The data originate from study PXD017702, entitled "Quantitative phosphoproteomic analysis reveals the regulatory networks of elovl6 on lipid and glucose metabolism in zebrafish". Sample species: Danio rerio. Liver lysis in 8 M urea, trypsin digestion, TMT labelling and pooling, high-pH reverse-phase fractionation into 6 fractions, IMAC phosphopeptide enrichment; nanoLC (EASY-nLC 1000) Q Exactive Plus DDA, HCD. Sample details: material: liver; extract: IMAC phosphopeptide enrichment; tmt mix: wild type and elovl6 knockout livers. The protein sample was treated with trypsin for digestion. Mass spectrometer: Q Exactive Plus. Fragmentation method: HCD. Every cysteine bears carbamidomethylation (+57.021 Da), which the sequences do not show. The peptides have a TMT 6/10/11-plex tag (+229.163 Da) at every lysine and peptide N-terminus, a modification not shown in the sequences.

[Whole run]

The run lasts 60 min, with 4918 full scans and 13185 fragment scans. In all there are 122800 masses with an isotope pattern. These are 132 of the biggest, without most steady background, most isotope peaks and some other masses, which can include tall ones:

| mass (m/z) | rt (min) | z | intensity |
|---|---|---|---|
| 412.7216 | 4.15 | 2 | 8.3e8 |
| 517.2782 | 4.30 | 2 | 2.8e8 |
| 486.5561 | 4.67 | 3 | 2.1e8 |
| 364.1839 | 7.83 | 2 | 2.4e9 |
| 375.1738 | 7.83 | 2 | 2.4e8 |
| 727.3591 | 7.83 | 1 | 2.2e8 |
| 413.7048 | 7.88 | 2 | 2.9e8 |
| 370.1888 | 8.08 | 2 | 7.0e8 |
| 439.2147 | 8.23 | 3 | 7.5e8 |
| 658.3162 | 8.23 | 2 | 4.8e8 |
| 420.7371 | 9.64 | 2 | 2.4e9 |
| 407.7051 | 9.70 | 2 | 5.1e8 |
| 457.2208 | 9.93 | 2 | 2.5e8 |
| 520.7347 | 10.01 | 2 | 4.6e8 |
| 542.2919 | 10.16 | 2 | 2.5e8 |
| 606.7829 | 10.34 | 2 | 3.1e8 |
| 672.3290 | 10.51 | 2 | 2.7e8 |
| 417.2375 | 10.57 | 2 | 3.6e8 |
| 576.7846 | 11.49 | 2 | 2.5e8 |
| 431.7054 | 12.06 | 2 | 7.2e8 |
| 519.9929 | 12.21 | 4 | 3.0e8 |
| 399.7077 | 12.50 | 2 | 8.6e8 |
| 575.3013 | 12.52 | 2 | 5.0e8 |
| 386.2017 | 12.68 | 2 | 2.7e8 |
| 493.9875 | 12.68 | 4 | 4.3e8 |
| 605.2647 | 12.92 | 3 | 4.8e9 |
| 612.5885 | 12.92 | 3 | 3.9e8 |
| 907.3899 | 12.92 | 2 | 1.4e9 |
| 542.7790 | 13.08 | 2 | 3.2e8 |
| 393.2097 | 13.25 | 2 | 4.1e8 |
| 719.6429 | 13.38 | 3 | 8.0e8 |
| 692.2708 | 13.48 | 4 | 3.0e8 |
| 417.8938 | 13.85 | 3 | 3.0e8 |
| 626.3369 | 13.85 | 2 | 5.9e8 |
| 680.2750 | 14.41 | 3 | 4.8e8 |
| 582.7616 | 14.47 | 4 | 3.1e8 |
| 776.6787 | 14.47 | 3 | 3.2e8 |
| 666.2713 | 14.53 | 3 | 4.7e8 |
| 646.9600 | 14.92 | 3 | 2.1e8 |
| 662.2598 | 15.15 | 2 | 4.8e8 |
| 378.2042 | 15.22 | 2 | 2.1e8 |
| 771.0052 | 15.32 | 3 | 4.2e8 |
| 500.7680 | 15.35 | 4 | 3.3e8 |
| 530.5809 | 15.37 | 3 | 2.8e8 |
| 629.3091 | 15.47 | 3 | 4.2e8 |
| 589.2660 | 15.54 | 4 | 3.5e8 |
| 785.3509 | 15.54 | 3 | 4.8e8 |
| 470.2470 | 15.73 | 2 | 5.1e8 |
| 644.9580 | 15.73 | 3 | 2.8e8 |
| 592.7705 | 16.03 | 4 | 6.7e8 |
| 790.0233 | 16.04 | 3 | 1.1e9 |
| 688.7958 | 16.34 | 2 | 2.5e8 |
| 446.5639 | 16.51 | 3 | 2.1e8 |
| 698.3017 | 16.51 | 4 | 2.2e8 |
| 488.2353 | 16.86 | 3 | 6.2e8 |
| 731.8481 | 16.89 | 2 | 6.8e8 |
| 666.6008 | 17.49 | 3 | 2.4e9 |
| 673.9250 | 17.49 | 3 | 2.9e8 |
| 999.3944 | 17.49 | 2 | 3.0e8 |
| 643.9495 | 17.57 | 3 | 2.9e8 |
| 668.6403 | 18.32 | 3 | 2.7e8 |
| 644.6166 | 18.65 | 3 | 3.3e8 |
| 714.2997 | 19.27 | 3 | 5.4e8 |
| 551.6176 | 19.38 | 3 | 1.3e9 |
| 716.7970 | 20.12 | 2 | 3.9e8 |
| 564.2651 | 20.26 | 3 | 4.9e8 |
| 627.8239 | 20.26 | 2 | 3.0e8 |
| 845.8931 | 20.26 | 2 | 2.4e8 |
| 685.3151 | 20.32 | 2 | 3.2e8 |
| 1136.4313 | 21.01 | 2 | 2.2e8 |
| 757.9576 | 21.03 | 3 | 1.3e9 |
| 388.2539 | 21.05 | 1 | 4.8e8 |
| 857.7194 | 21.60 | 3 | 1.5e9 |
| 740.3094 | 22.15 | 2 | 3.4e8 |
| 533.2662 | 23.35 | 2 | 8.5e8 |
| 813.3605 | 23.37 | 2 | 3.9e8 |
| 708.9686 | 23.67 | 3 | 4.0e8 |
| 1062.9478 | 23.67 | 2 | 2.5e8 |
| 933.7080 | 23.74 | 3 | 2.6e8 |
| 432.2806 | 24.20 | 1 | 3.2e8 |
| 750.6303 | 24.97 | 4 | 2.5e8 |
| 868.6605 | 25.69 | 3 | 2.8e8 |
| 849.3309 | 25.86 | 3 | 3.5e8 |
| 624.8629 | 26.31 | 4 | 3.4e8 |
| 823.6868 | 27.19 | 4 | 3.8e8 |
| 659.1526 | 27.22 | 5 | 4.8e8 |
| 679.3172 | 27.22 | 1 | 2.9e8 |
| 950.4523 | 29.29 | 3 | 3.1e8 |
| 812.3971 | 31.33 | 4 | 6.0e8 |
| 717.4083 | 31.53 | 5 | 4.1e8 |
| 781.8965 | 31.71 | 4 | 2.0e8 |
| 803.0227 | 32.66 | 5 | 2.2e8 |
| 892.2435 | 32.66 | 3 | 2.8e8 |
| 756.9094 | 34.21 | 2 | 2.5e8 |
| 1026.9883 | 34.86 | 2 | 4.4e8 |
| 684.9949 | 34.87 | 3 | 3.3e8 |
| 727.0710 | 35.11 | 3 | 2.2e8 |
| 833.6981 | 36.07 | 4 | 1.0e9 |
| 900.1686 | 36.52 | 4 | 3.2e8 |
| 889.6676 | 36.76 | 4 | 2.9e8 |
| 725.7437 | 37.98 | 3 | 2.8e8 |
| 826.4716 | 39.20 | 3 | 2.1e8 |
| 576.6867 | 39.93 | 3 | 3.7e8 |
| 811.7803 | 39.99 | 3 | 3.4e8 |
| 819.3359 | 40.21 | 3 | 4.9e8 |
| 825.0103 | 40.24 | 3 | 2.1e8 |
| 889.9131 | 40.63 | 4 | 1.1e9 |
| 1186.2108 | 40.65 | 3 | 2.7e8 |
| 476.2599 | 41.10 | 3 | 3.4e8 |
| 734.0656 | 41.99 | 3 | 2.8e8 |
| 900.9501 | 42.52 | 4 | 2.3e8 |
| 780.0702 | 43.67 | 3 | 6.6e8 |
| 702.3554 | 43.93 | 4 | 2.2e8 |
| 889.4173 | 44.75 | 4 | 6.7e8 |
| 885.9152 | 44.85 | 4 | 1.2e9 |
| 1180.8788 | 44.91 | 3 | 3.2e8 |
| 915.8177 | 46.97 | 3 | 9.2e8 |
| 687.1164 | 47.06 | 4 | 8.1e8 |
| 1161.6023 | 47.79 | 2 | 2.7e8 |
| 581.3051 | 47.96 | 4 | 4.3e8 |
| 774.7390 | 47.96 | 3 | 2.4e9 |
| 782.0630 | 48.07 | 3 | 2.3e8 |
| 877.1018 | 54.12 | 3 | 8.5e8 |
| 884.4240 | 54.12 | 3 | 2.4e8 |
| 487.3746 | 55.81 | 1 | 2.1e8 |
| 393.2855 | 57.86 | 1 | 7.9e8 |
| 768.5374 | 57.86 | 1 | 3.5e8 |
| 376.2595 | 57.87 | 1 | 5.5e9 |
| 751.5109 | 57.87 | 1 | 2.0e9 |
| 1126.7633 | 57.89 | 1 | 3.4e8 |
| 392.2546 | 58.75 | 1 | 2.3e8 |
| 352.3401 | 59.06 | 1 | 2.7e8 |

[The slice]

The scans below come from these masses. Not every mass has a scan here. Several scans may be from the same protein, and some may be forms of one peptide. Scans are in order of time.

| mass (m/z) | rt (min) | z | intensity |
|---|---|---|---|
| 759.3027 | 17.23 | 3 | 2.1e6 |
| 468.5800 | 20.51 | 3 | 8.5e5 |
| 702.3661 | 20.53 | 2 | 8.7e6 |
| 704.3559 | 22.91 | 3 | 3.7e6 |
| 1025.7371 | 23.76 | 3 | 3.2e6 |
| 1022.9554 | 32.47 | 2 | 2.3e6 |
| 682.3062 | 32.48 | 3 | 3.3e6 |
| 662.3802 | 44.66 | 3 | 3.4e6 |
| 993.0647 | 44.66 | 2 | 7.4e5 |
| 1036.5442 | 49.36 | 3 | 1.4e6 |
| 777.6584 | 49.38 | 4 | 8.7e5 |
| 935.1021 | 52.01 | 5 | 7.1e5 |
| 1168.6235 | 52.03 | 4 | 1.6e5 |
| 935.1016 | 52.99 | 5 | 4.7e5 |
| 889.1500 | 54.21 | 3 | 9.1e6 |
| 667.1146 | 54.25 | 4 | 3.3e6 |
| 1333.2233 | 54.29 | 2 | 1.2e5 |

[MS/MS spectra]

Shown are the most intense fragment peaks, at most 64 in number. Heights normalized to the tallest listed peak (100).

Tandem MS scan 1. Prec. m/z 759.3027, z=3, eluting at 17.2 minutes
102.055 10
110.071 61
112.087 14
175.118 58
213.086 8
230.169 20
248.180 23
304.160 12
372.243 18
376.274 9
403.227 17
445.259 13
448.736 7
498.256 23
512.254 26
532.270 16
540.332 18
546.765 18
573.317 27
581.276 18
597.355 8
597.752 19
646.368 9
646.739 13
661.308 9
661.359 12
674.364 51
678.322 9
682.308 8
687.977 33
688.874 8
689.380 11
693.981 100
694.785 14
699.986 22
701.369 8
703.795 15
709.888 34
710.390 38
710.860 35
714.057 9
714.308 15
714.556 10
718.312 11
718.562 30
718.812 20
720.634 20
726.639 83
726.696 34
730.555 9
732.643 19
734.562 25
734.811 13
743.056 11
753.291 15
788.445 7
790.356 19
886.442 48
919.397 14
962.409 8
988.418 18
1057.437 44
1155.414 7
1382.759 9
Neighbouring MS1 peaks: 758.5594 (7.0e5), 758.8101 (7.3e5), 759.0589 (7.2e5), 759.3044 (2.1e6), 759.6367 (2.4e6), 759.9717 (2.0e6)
Match: SQQTPDHS[Phospho]S[Phospho]EEEEVER
Match confidence: 0.99
Identified fragments: [(102.055, "imm E"), (110.071, "imm H"), (112.087, "imm R-NH3"), (175.118, "y_1"), (230.169, "intact tag"), (304.160, "y_2"), (403.227, "y_3"), (445.259, "b_2"), (512.254, "b_7^2"), (532.270, "y_4"), (546.765, "b_8-H3PO4^2"), (573.317, "b_3"), (646.368, "a_4"), (646.739, "y_10-H3PO4^2"), (661.308, "y_5"), (674.364, "b_4"), (694.785, "b_10-H3PO4^2"), (726.639, "prec-H3PO4^3"), (753.291, "prec-H2O^3"), (790.356, "y_6"), (886.442, "b_6"), (919.397, "y_7"), (988.418, "y_8-H3PO4"), (1155.414, "y_9-H3PO4")]

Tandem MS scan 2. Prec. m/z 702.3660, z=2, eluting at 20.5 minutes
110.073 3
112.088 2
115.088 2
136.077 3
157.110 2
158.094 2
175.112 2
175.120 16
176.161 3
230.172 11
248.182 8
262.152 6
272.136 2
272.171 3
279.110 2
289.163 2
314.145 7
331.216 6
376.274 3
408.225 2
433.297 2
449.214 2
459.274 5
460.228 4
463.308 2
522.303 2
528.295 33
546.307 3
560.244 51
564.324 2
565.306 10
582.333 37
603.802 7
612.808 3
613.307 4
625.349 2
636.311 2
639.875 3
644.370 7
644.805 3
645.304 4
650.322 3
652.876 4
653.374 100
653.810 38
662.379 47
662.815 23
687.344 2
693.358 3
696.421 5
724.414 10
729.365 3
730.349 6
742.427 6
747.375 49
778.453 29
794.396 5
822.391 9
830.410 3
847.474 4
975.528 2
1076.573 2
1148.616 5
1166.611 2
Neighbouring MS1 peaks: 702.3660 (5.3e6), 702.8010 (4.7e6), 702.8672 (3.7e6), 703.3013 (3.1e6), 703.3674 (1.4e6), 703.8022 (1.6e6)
Match: TQS[Phospho]PVPPVNR
Match confidence: 0.99
Identified fragments: [(157.110, "y_1-H2O"), (158.094, "y_1-NH3"), (175.120, "y_1"), (230.172, "intact tag"), (272.136, "y_2-NH3"), (289.163, "y_2"), (331.216, "b_1"), (408.225, "int PPVN"), (459.274, "b_2"), (528.295, "b_3-H3PO4"), (565.306, "y_5-NH3"), (582.333, "y_5"), (625.349, "b_4-H3PO4"), (653.374, "prec-H3PO4^2"), (693.358, "prec-H2O^2"), (724.414, "b_5-H3PO4"), (778.453, "y_7"), (794.396, "a_5"), (822.391, "b_5"), (847.474, "y_8-H3PO4"), (975.528, "y_9-H3PO4")]

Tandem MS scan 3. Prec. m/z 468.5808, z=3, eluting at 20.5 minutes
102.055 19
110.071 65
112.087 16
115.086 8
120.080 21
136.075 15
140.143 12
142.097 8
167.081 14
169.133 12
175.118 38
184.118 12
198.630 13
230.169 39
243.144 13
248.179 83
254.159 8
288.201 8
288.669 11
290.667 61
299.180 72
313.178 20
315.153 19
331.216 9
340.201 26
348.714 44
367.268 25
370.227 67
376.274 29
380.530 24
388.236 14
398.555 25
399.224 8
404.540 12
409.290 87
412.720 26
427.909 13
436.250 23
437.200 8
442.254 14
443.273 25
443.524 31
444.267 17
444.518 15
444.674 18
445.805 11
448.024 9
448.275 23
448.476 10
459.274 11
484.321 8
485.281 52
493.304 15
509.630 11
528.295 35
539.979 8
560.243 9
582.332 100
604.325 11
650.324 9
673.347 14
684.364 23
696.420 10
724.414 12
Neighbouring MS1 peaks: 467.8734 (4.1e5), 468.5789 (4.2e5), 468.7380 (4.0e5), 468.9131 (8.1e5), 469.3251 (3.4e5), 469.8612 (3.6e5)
The same neutral mass as scan 2, at another charge and at about the same time. The peaks in common include scan 2's b_1, b_2, y_1 and y_5.
Match: TQS[Phospho]PVPPVNR
Match confidence: 0.99
Identified fragments: [(112.087, "imm R-NH3"), (175.118, "y_1"), (230.169, "intact tag"), (243.144, "y_4^2"), (331.216, "b_1"), (459.274, "b_2"), (485.281, "y_4"), (528.295, "b_3-H3PO4"), (582.332, "y_5"), (724.414, "b_5-H3PO4")]

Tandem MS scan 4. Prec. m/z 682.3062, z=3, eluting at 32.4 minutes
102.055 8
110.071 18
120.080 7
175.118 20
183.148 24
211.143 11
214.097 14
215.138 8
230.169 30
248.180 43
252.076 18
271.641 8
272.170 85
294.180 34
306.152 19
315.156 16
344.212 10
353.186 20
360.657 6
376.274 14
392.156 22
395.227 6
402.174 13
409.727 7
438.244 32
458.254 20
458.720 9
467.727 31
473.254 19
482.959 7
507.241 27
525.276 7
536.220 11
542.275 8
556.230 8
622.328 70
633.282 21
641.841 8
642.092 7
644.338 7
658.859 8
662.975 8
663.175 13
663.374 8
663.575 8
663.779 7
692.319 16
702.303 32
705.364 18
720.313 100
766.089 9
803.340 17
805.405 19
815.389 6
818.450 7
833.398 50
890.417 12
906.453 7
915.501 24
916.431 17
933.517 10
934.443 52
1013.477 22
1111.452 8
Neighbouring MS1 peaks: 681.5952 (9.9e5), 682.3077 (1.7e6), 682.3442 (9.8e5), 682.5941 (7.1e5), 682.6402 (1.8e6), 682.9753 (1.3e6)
Match: NECSITPLT[Phospho]PSPS[Phospho]PR
Match confidence: 0.90
Lower-ranked matches: NECSITPLTPS[Phospho]PS[Phospho]PR, 0.10
Identified fragments for the leading candidate: [(102.055, "imm E"), (175.118, "y_1"), (183.148, "int PL-CO"), (211.143, "int PL"), (215.138, "int IT"), (230.169, "intact tag"), (272.170, "y_2"), (344.212, "b_1"), (360.657, "y_6^2"), (392.156, "int PLT[Phospho]"), (402.174, "y_7-H3PO4^2"), (438.244, "y_4-H3PO4"), (458.720, "y_8-H3PO4^2"), (473.254, "b_2"), (507.241, "y_9-H3PO4^2"), (525.276, "y_5-H3PO4"), (536.220, "y_4"), (556.230, "y_9^2"), (622.328, "y_6-H3PO4"), (633.282, "b_3"), (692.319, "a_4"), (702.303, "b_4-H2O"), (720.313, "b_4"), (803.340, "y_7-H3PO4"), (805.405, "a_5"), (815.389, "b_5-H2O"), (833.398, "b_5"), (906.453, "a_6"), (916.431, "b_6-H2O"), (934.443, "b_6"), (1111.452, "y_9")]

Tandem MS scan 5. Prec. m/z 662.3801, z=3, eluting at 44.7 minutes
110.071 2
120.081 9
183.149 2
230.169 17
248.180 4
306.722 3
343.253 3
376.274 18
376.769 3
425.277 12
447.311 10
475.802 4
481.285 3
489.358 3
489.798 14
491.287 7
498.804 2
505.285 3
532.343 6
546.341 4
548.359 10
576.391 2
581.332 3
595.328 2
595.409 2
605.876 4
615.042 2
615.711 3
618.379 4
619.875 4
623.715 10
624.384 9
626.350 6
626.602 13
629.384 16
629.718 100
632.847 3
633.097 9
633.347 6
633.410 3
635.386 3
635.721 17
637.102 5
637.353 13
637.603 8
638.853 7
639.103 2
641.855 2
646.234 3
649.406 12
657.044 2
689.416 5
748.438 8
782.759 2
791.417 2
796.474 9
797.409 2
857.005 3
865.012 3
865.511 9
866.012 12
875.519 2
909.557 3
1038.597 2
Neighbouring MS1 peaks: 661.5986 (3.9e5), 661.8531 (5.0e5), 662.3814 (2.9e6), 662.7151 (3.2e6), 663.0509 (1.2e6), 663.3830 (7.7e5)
Match: LIRPAS[Phospho]ELFTTAK
Match confidence: 0.99
Identified fragments: [(120.081, "imm F"), (230.169, "intact tag"), (306.722, "b_3^2"), (343.253, "b_1"), (376.274, "y_1"), (425.277, "b_6-H3PO4^2"), (447.311, "y_2"), (489.798, "b_7-H3PO4^2"), (546.341, "b_8-H3PO4^2"), (548.359, "y_3"), (595.328, "b_8^2"), (595.409, "b_3-NH3"), (619.875, "b_9-H3PO4^2"), (629.718, "prec-H3PO4^3"), (649.406, "y_4"), (796.474, "y_5"), (909.557, "y_6"), (1038.597, "y_7")]

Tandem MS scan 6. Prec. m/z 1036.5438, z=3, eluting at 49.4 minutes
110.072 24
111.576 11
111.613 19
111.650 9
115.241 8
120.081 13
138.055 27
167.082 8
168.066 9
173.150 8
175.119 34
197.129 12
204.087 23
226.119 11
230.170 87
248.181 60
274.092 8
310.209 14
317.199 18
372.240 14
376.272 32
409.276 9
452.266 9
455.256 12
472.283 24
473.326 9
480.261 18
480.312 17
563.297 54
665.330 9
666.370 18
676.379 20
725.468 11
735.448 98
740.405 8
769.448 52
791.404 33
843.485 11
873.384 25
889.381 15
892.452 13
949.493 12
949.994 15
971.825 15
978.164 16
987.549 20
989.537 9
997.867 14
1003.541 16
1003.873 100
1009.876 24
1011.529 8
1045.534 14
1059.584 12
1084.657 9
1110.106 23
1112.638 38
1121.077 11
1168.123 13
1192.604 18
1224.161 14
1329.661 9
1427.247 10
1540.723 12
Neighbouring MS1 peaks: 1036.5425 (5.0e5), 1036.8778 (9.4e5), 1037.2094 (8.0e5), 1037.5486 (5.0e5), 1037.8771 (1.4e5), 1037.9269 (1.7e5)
Match: SYT[Phospho]IDTPYTATDKPFVPSIPSLR
Match confidence: 0.99
Identified fragments: [(120.081, "imm F"), (175.119, "y_1"), (197.129, "int VP"), (230.170, "intact tag"), (317.199, "b_1"), (452.266, "a_2"), (455.256, "y_4-NH3"), (472.283, "y_4"), (480.261, "b_2"), (563.297, "b_3-H3PO4"), (676.379, "b_4-H3PO4"), (735.448, "y_11^2"), (769.448, "y_7"), (791.404, "b_5-H3PO4"), (843.485, "y_13^2"), (889.381, "b_5"), (892.452, "b_6-H3PO4"), (949.493, "b_13-H3PO4^2"), (949.994, "b_13-H3PO4^2 13C"), (1003.873, "prec-H3PO4^3"), (1059.584, "y_17^2"), (1110.106, "y_18^2"), (1112.638, "y_10"), (1121.077, "b_16-H3PO4^2"), (1224.161, "y_20^2"), (1540.723, "b_12-H3PO4")]

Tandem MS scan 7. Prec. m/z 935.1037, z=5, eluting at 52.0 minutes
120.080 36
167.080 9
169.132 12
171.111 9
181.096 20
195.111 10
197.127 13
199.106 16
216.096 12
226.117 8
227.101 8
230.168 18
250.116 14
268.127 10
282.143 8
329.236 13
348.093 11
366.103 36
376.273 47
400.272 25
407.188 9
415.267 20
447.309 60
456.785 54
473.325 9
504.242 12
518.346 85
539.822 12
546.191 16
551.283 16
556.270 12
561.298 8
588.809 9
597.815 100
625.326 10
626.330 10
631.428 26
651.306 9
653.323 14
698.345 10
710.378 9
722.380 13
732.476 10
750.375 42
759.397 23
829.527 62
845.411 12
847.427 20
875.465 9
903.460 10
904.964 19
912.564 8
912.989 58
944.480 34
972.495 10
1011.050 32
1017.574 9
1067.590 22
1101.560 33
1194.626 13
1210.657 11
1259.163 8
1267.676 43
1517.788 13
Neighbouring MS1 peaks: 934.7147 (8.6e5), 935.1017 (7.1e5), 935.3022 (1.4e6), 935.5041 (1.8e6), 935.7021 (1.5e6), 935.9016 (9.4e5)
Match: VAPSPSPLLEHCPPLPVISQANPPPPPPDFVPST[Phospho]PTLAAK
Match confidence: 0.85
Lower-ranked matches: another sequence or form, 0.15
Identified fragments: [(120.080, "imm F"), (169.132, "int PV-CO"), (171.111, "int PT-CO"), (181.096, "int PT-H2O"), (195.111, "int PP"), (197.127, "int PV"), (199.106, "int PT"), (216.096, "int SQ"), (230.168, "intact tag"), (282.143, "int PSP"), (329.236, "b_1"), (348.093, "int PST[Phospho]-H2O"), (366.103, "int PST[Phospho]"), (376.273, "y_1"), (400.272, "b_2"), (407.188, "int PPPD"), (415.267, "y_6^2"), (447.309, "y_2"), (456.785, "y_7-H3PO4^2"), (504.242, "int PPPPD"), (518.346, "y_3"), (556.270, "int PPDFV"), (588.809, "y_9-H2O^2"), (597.815, "y_9^2"), (631.428, "y_4"), (651.306, "int PPPPDF"), (653.323, "int PPPDFV"), (732.476, "y_5"), (759.397, "b_12^2"), (829.527, "y_6"), (912.564, "y_7-H3PO4"), (912.989, "b_15^2"), (972.495, "y_16^2"), (1011.050, "b_17^2"), (1067.590, "b_18^2"), (1194.626, "y_9"), (1210.657, "b_21^2"), (1259.163, "b_22-NH3^2"), (1267.676, "b_22^2"), (1517.788, "b_12")]

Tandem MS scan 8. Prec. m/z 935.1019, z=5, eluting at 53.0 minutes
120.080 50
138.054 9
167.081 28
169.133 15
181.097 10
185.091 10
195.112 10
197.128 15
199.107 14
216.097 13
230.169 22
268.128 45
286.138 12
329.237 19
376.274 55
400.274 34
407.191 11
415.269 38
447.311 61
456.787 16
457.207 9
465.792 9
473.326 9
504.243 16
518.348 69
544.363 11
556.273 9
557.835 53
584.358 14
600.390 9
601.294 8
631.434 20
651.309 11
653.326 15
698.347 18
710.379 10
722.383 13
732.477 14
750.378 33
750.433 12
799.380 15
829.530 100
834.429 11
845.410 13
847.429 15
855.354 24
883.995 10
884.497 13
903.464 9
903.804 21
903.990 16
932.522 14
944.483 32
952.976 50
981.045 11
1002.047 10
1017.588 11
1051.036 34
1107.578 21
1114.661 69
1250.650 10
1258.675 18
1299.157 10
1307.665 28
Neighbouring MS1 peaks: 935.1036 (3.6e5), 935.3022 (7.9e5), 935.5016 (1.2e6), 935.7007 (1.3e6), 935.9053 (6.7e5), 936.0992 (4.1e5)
The same precursor as scan 7. A modification may sit on another residue here, which would move the fragments between the two sites. The peaks in common include scan 7's b_2, y_1, y_2, y_3, y_4, y_5, y_6 and y_6^2.
Match: VAPSPS[Phospho]PLLEHCPPLPVISQANPPPPPPDFVPSTPTLAAK
Match confidence: 0.98
Identified fragments: [(120.080, "imm F"), (167.081, "int PS-H2O"), (169.133, "int PV-CO"), (181.097, "int TP-H2O"), (185.091, "int PS"), (195.112, "int PP"), (197.128, "int PV"), (199.107, "int TP"), (216.097, "int SQ"), (230.169, "intact tag"), (268.128, "int PST-H2O"), (286.138, "int PST"), (329.237, "b_1"), (376.274, "y_1"), (400.274, "b_2"), (407.191, "int PPPD"), (415.269, "y_6^2"), (447.311, "y_2"), (456.787, "y_7-H2O^2"), (457.207, "int PPDF"), (465.792, "y_7^2"), (504.243, "int PPPPD"), (518.348, "y_3"), (556.273, "int PPDFV"), (557.835, "y_9^2"), (584.358, "b_4"), (601.294, "int PPPPPD"), (631.434, "y_4"), (651.309, "int PPPPDF"), (653.326, "int PPPDFV"), (732.477, "y_5"), (750.433, "b_6-H3PO4"), (799.380, "b_12^2"), (829.530, "y_6"), (883.995, "y_15^2"), (884.497, "y_15^2 13C"), (903.990, "b_15-H3PO4^2"), (932.522, "y_16^2"), (952.976, "b_15^2"), (981.045, "y_17^2"), (1002.047, "b_17-H3PO4^2"), (1051.036, "b_17^2"), (1107.578, "b_18^2"), (1114.661, "y_9"), (1250.650, "b_21^2"), (1258.675, "b_22-H3PO4^2"), (1299.157, "b_22-NH3^2"), (1307.665, "b_22^2")]

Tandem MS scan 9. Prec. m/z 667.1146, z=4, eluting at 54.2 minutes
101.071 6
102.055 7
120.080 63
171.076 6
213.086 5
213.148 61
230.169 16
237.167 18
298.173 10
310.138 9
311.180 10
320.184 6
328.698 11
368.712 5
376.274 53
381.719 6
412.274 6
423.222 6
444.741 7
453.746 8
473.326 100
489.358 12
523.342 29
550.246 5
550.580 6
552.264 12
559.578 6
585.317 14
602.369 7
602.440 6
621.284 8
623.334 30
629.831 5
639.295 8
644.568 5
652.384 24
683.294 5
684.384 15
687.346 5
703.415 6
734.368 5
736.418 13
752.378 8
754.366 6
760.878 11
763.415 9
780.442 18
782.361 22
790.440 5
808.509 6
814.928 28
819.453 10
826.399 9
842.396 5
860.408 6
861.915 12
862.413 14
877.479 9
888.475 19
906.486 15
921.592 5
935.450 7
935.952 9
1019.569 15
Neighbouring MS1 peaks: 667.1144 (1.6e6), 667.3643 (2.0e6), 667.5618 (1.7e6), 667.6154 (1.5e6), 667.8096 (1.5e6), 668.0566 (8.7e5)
Match: S[Phospho]LILTSLPPDLESLSSTEPK
Match confidence: 0.99
Identified fragments: [(102.055, "imm E"), (230.169, "intact tag"), (237.167, "y_2^2"), (298.173, "int SLP"), (310.138, "int PPD"), (376.274, "y_1"), (412.274, "b_2-H3PO4"), (423.222, "int LPPD"), (473.326, "y_2"), (552.264, "int PPDLE"), (602.369, "y_3"), (623.334, "b_3"), (639.295, "int PPDLES"), (703.415, "y_4"), (736.418, "b_4"), (790.440, "y_5"), (814.928, "y_13^2"), (819.453, "b_5-H2O"), (877.479, "y_6"), (906.486, "b_6-H2O"), (1019.569, "b_7-H2O")]

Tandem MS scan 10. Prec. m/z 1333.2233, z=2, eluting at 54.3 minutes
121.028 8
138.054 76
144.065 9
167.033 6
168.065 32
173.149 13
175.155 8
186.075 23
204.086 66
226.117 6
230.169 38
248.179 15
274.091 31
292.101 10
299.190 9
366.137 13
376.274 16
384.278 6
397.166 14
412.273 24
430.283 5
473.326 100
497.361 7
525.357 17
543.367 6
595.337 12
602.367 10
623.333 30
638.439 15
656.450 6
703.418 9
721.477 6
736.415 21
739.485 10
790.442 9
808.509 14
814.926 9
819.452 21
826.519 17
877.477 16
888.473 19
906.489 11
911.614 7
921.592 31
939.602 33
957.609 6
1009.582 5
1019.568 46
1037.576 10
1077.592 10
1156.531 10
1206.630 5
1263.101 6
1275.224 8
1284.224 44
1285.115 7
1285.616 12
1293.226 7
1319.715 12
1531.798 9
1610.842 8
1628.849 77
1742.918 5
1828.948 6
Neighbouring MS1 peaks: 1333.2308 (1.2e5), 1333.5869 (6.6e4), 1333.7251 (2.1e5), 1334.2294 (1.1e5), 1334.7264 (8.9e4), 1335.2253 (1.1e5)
Same neutral mass as scan 9, in a different charge state and at about the same time. The peaks in common include scan 9's b_4, y_1, y_2, y_3, y_4, y_5, y_6 and y_13^2.
Match: S[Phospho]LILTSLPPDLESLSSTEPK
Match confidence: 0.99
Identified fragments: [(230.169, "intact tag"), (376.274, "y_1"), (397.166, "b_1"), (412.273, "b_2-H3PO4"), (473.326, "y_2"), (525.357, "b_3-H3PO4"), (595.337, "a_3"), (602.367, "y_3"), (623.333, "b_3"), (638.439, "b_4-H3PO4"), (703.418, "y_4"), (736.415, "b_4"), (739.485, "b_5-H3PO4"), (790.442, "y_5"), (814.926, "y_13^2"), (819.452, "b_5-H2O"), (826.519, "b_6-H3PO4"), (877.477, "y_6"), (906.489, "b_6-H2O"), (939.602, "b_7-H3PO4"), (1009.582, "a_7"), (1019.568, "b_7-H2O"), (1037.576, "b_7"), (1077.592, "y_8"), (1206.630, "y_9"), (1284.224, "prec-H3PO4^2"), (1319.715, "y_10"), (1531.798, "y_12"), (1610.842, "y_13-H2O"), (1628.849, "y_13"), (1828.948, "y_15")]

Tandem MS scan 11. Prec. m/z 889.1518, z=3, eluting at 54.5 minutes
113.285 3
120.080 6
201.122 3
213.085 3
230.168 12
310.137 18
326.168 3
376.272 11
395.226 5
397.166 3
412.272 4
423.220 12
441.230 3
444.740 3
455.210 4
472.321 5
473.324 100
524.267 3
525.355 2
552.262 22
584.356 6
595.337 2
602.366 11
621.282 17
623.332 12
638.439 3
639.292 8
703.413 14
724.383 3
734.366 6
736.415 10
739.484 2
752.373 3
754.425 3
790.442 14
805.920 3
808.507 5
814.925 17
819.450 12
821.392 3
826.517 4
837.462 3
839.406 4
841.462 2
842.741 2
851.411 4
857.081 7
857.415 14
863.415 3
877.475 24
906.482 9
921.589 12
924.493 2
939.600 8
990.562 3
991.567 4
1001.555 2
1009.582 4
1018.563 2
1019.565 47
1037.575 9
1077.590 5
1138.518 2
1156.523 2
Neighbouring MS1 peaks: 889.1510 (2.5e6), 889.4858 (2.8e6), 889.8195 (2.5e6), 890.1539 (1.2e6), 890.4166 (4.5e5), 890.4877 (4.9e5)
The same neutral mass as scan 10, in a different charge state and at about the same time. Recurring here: scan 10's y_1, y_2, y_3, y_4, y_5, y_6, y_8 and y_13^2.
Match: S[Phospho]LILTSLPPDLESLSSTEPK
Match confidence: 0.99
Identified fragments: [(201.122, "int SL"), (213.085, "int PD"), (230.168, "intact tag"), (310.137, "int PPD"), (326.168, "int PDL"), (376.272, "y_1"), (395.226, "int SLPP"), (397.166, "b_1"), (412.272, "b_2-H3PO4"), (423.220, "int LPPD"), (455.210, "int PDLE"), (473.324, "y_2"), (525.355, "b_3-H3PO4"), (552.262, "int PPDLE"), (584.356, "y_3-H2O"), (595.337, "a_3"), (602.366, "y_3"), (623.332, "b_3"), (638.439, "b_4-H3PO4"), (639.292, "int PPDLES"), (703.413, "y_4"), (736.415, "b_4"), (739.484, "b_5-H3PO4"), (790.442, "y_5"), (805.920, "y_13-H2O^2"), (814.925, "y_13^2"), (819.450, "b_5-H2O"), (826.517, "b_6-H3PO4"), (837.462, "b_5"), (877.475, "y_6"), (906.482, "b_6-H2O"), (924.493, "b_6"), (939.600, "b_7-H3PO4"), (990.562, "y_7"), (991.567, "y_7 13C"), (1009.582, "a_7"), (1019.565, "b_7-H2O"), (1037.575, "b_7"), (1077.590, "y_8")]

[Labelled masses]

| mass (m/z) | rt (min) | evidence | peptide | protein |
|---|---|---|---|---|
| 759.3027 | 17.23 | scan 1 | SQQTPDHS[Phospho]S[Phospho]EEEEVER | lmo7a |
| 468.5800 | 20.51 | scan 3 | TQS[Phospho]PVPPVNR | lmo7a |
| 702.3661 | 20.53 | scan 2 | TQS[Phospho]PVPPVNR | lmo7a |
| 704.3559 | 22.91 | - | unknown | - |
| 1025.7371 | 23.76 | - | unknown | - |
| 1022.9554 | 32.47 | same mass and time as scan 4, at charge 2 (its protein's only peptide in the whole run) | NECSITPLT[Phospho]PSPS[Phospho]PR (site uncertain) | hspa12b (rests on one peptide) |
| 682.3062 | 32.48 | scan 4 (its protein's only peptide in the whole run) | NECSITPLT[Phospho]PSPS[Phospho]PR (site uncertain) | hspa12b (rests on one peptide) |
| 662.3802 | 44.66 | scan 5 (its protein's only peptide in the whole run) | LIRPAS[Phospho]ELFTTAK | tamalin (rests on one peptide) |
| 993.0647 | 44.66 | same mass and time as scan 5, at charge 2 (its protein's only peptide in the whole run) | LIRPAS[Phospho]ELFTTAK | tamalin (rests on one peptide) |
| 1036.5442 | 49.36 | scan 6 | SYT[Phospho]IDTPYTATDKPFVPSIPSLR | lmo7a |
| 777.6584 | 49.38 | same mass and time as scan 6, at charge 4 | SYT[Phospho]IDTPYTATDKPFVPSIPSLR | lmo7a |
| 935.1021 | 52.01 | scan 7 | VAPSPSPLLEHCPPLPVISQANPPPPPPDFVPST[Phospho]PTLAAK | si:dkey-157l19.2 |
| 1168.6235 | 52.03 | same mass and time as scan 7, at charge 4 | VAPSPSPLLEHCPPLPVISQANPPPPPPDFVPST[Phospho]PTLAAK | si:dkey-157l19.2 |
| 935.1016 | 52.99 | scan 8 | VAPSPS[Phospho]PLLEHCPPLPVISQANPPPPPPDFVPSTPTLAAK | si:dkey-157l19.2 |
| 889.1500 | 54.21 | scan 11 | S[Phospho]LILTSLPPDLESLSSTEPK | si:dkey-157l19.2 |
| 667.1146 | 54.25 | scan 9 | S[Phospho]LILTSLPPDLESLSSTEPK | si:dkey-157l19.2 |
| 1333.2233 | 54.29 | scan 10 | S[Phospho]LILTSLPPDLESLSSTEPK | si:dkey-157l19.2 |

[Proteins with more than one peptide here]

- Scans 1, 2, 3 and 6: 3 peptides of LIM domain only protein 7 isoform X1 (lmo7a, A0A8M9QJL3). These scans cover residues 916-938 and 1125-1150 of its 1893 residues.
- Scans 7, 8, 9, 10 and 11: 2 peptides of Uncharacterized protein si:dkey-157l19.2 (si:dkey-157l19.2, A0A8N7T7K5). These scans cover residues 747-786 and 1169-1188 of its 1493 residues.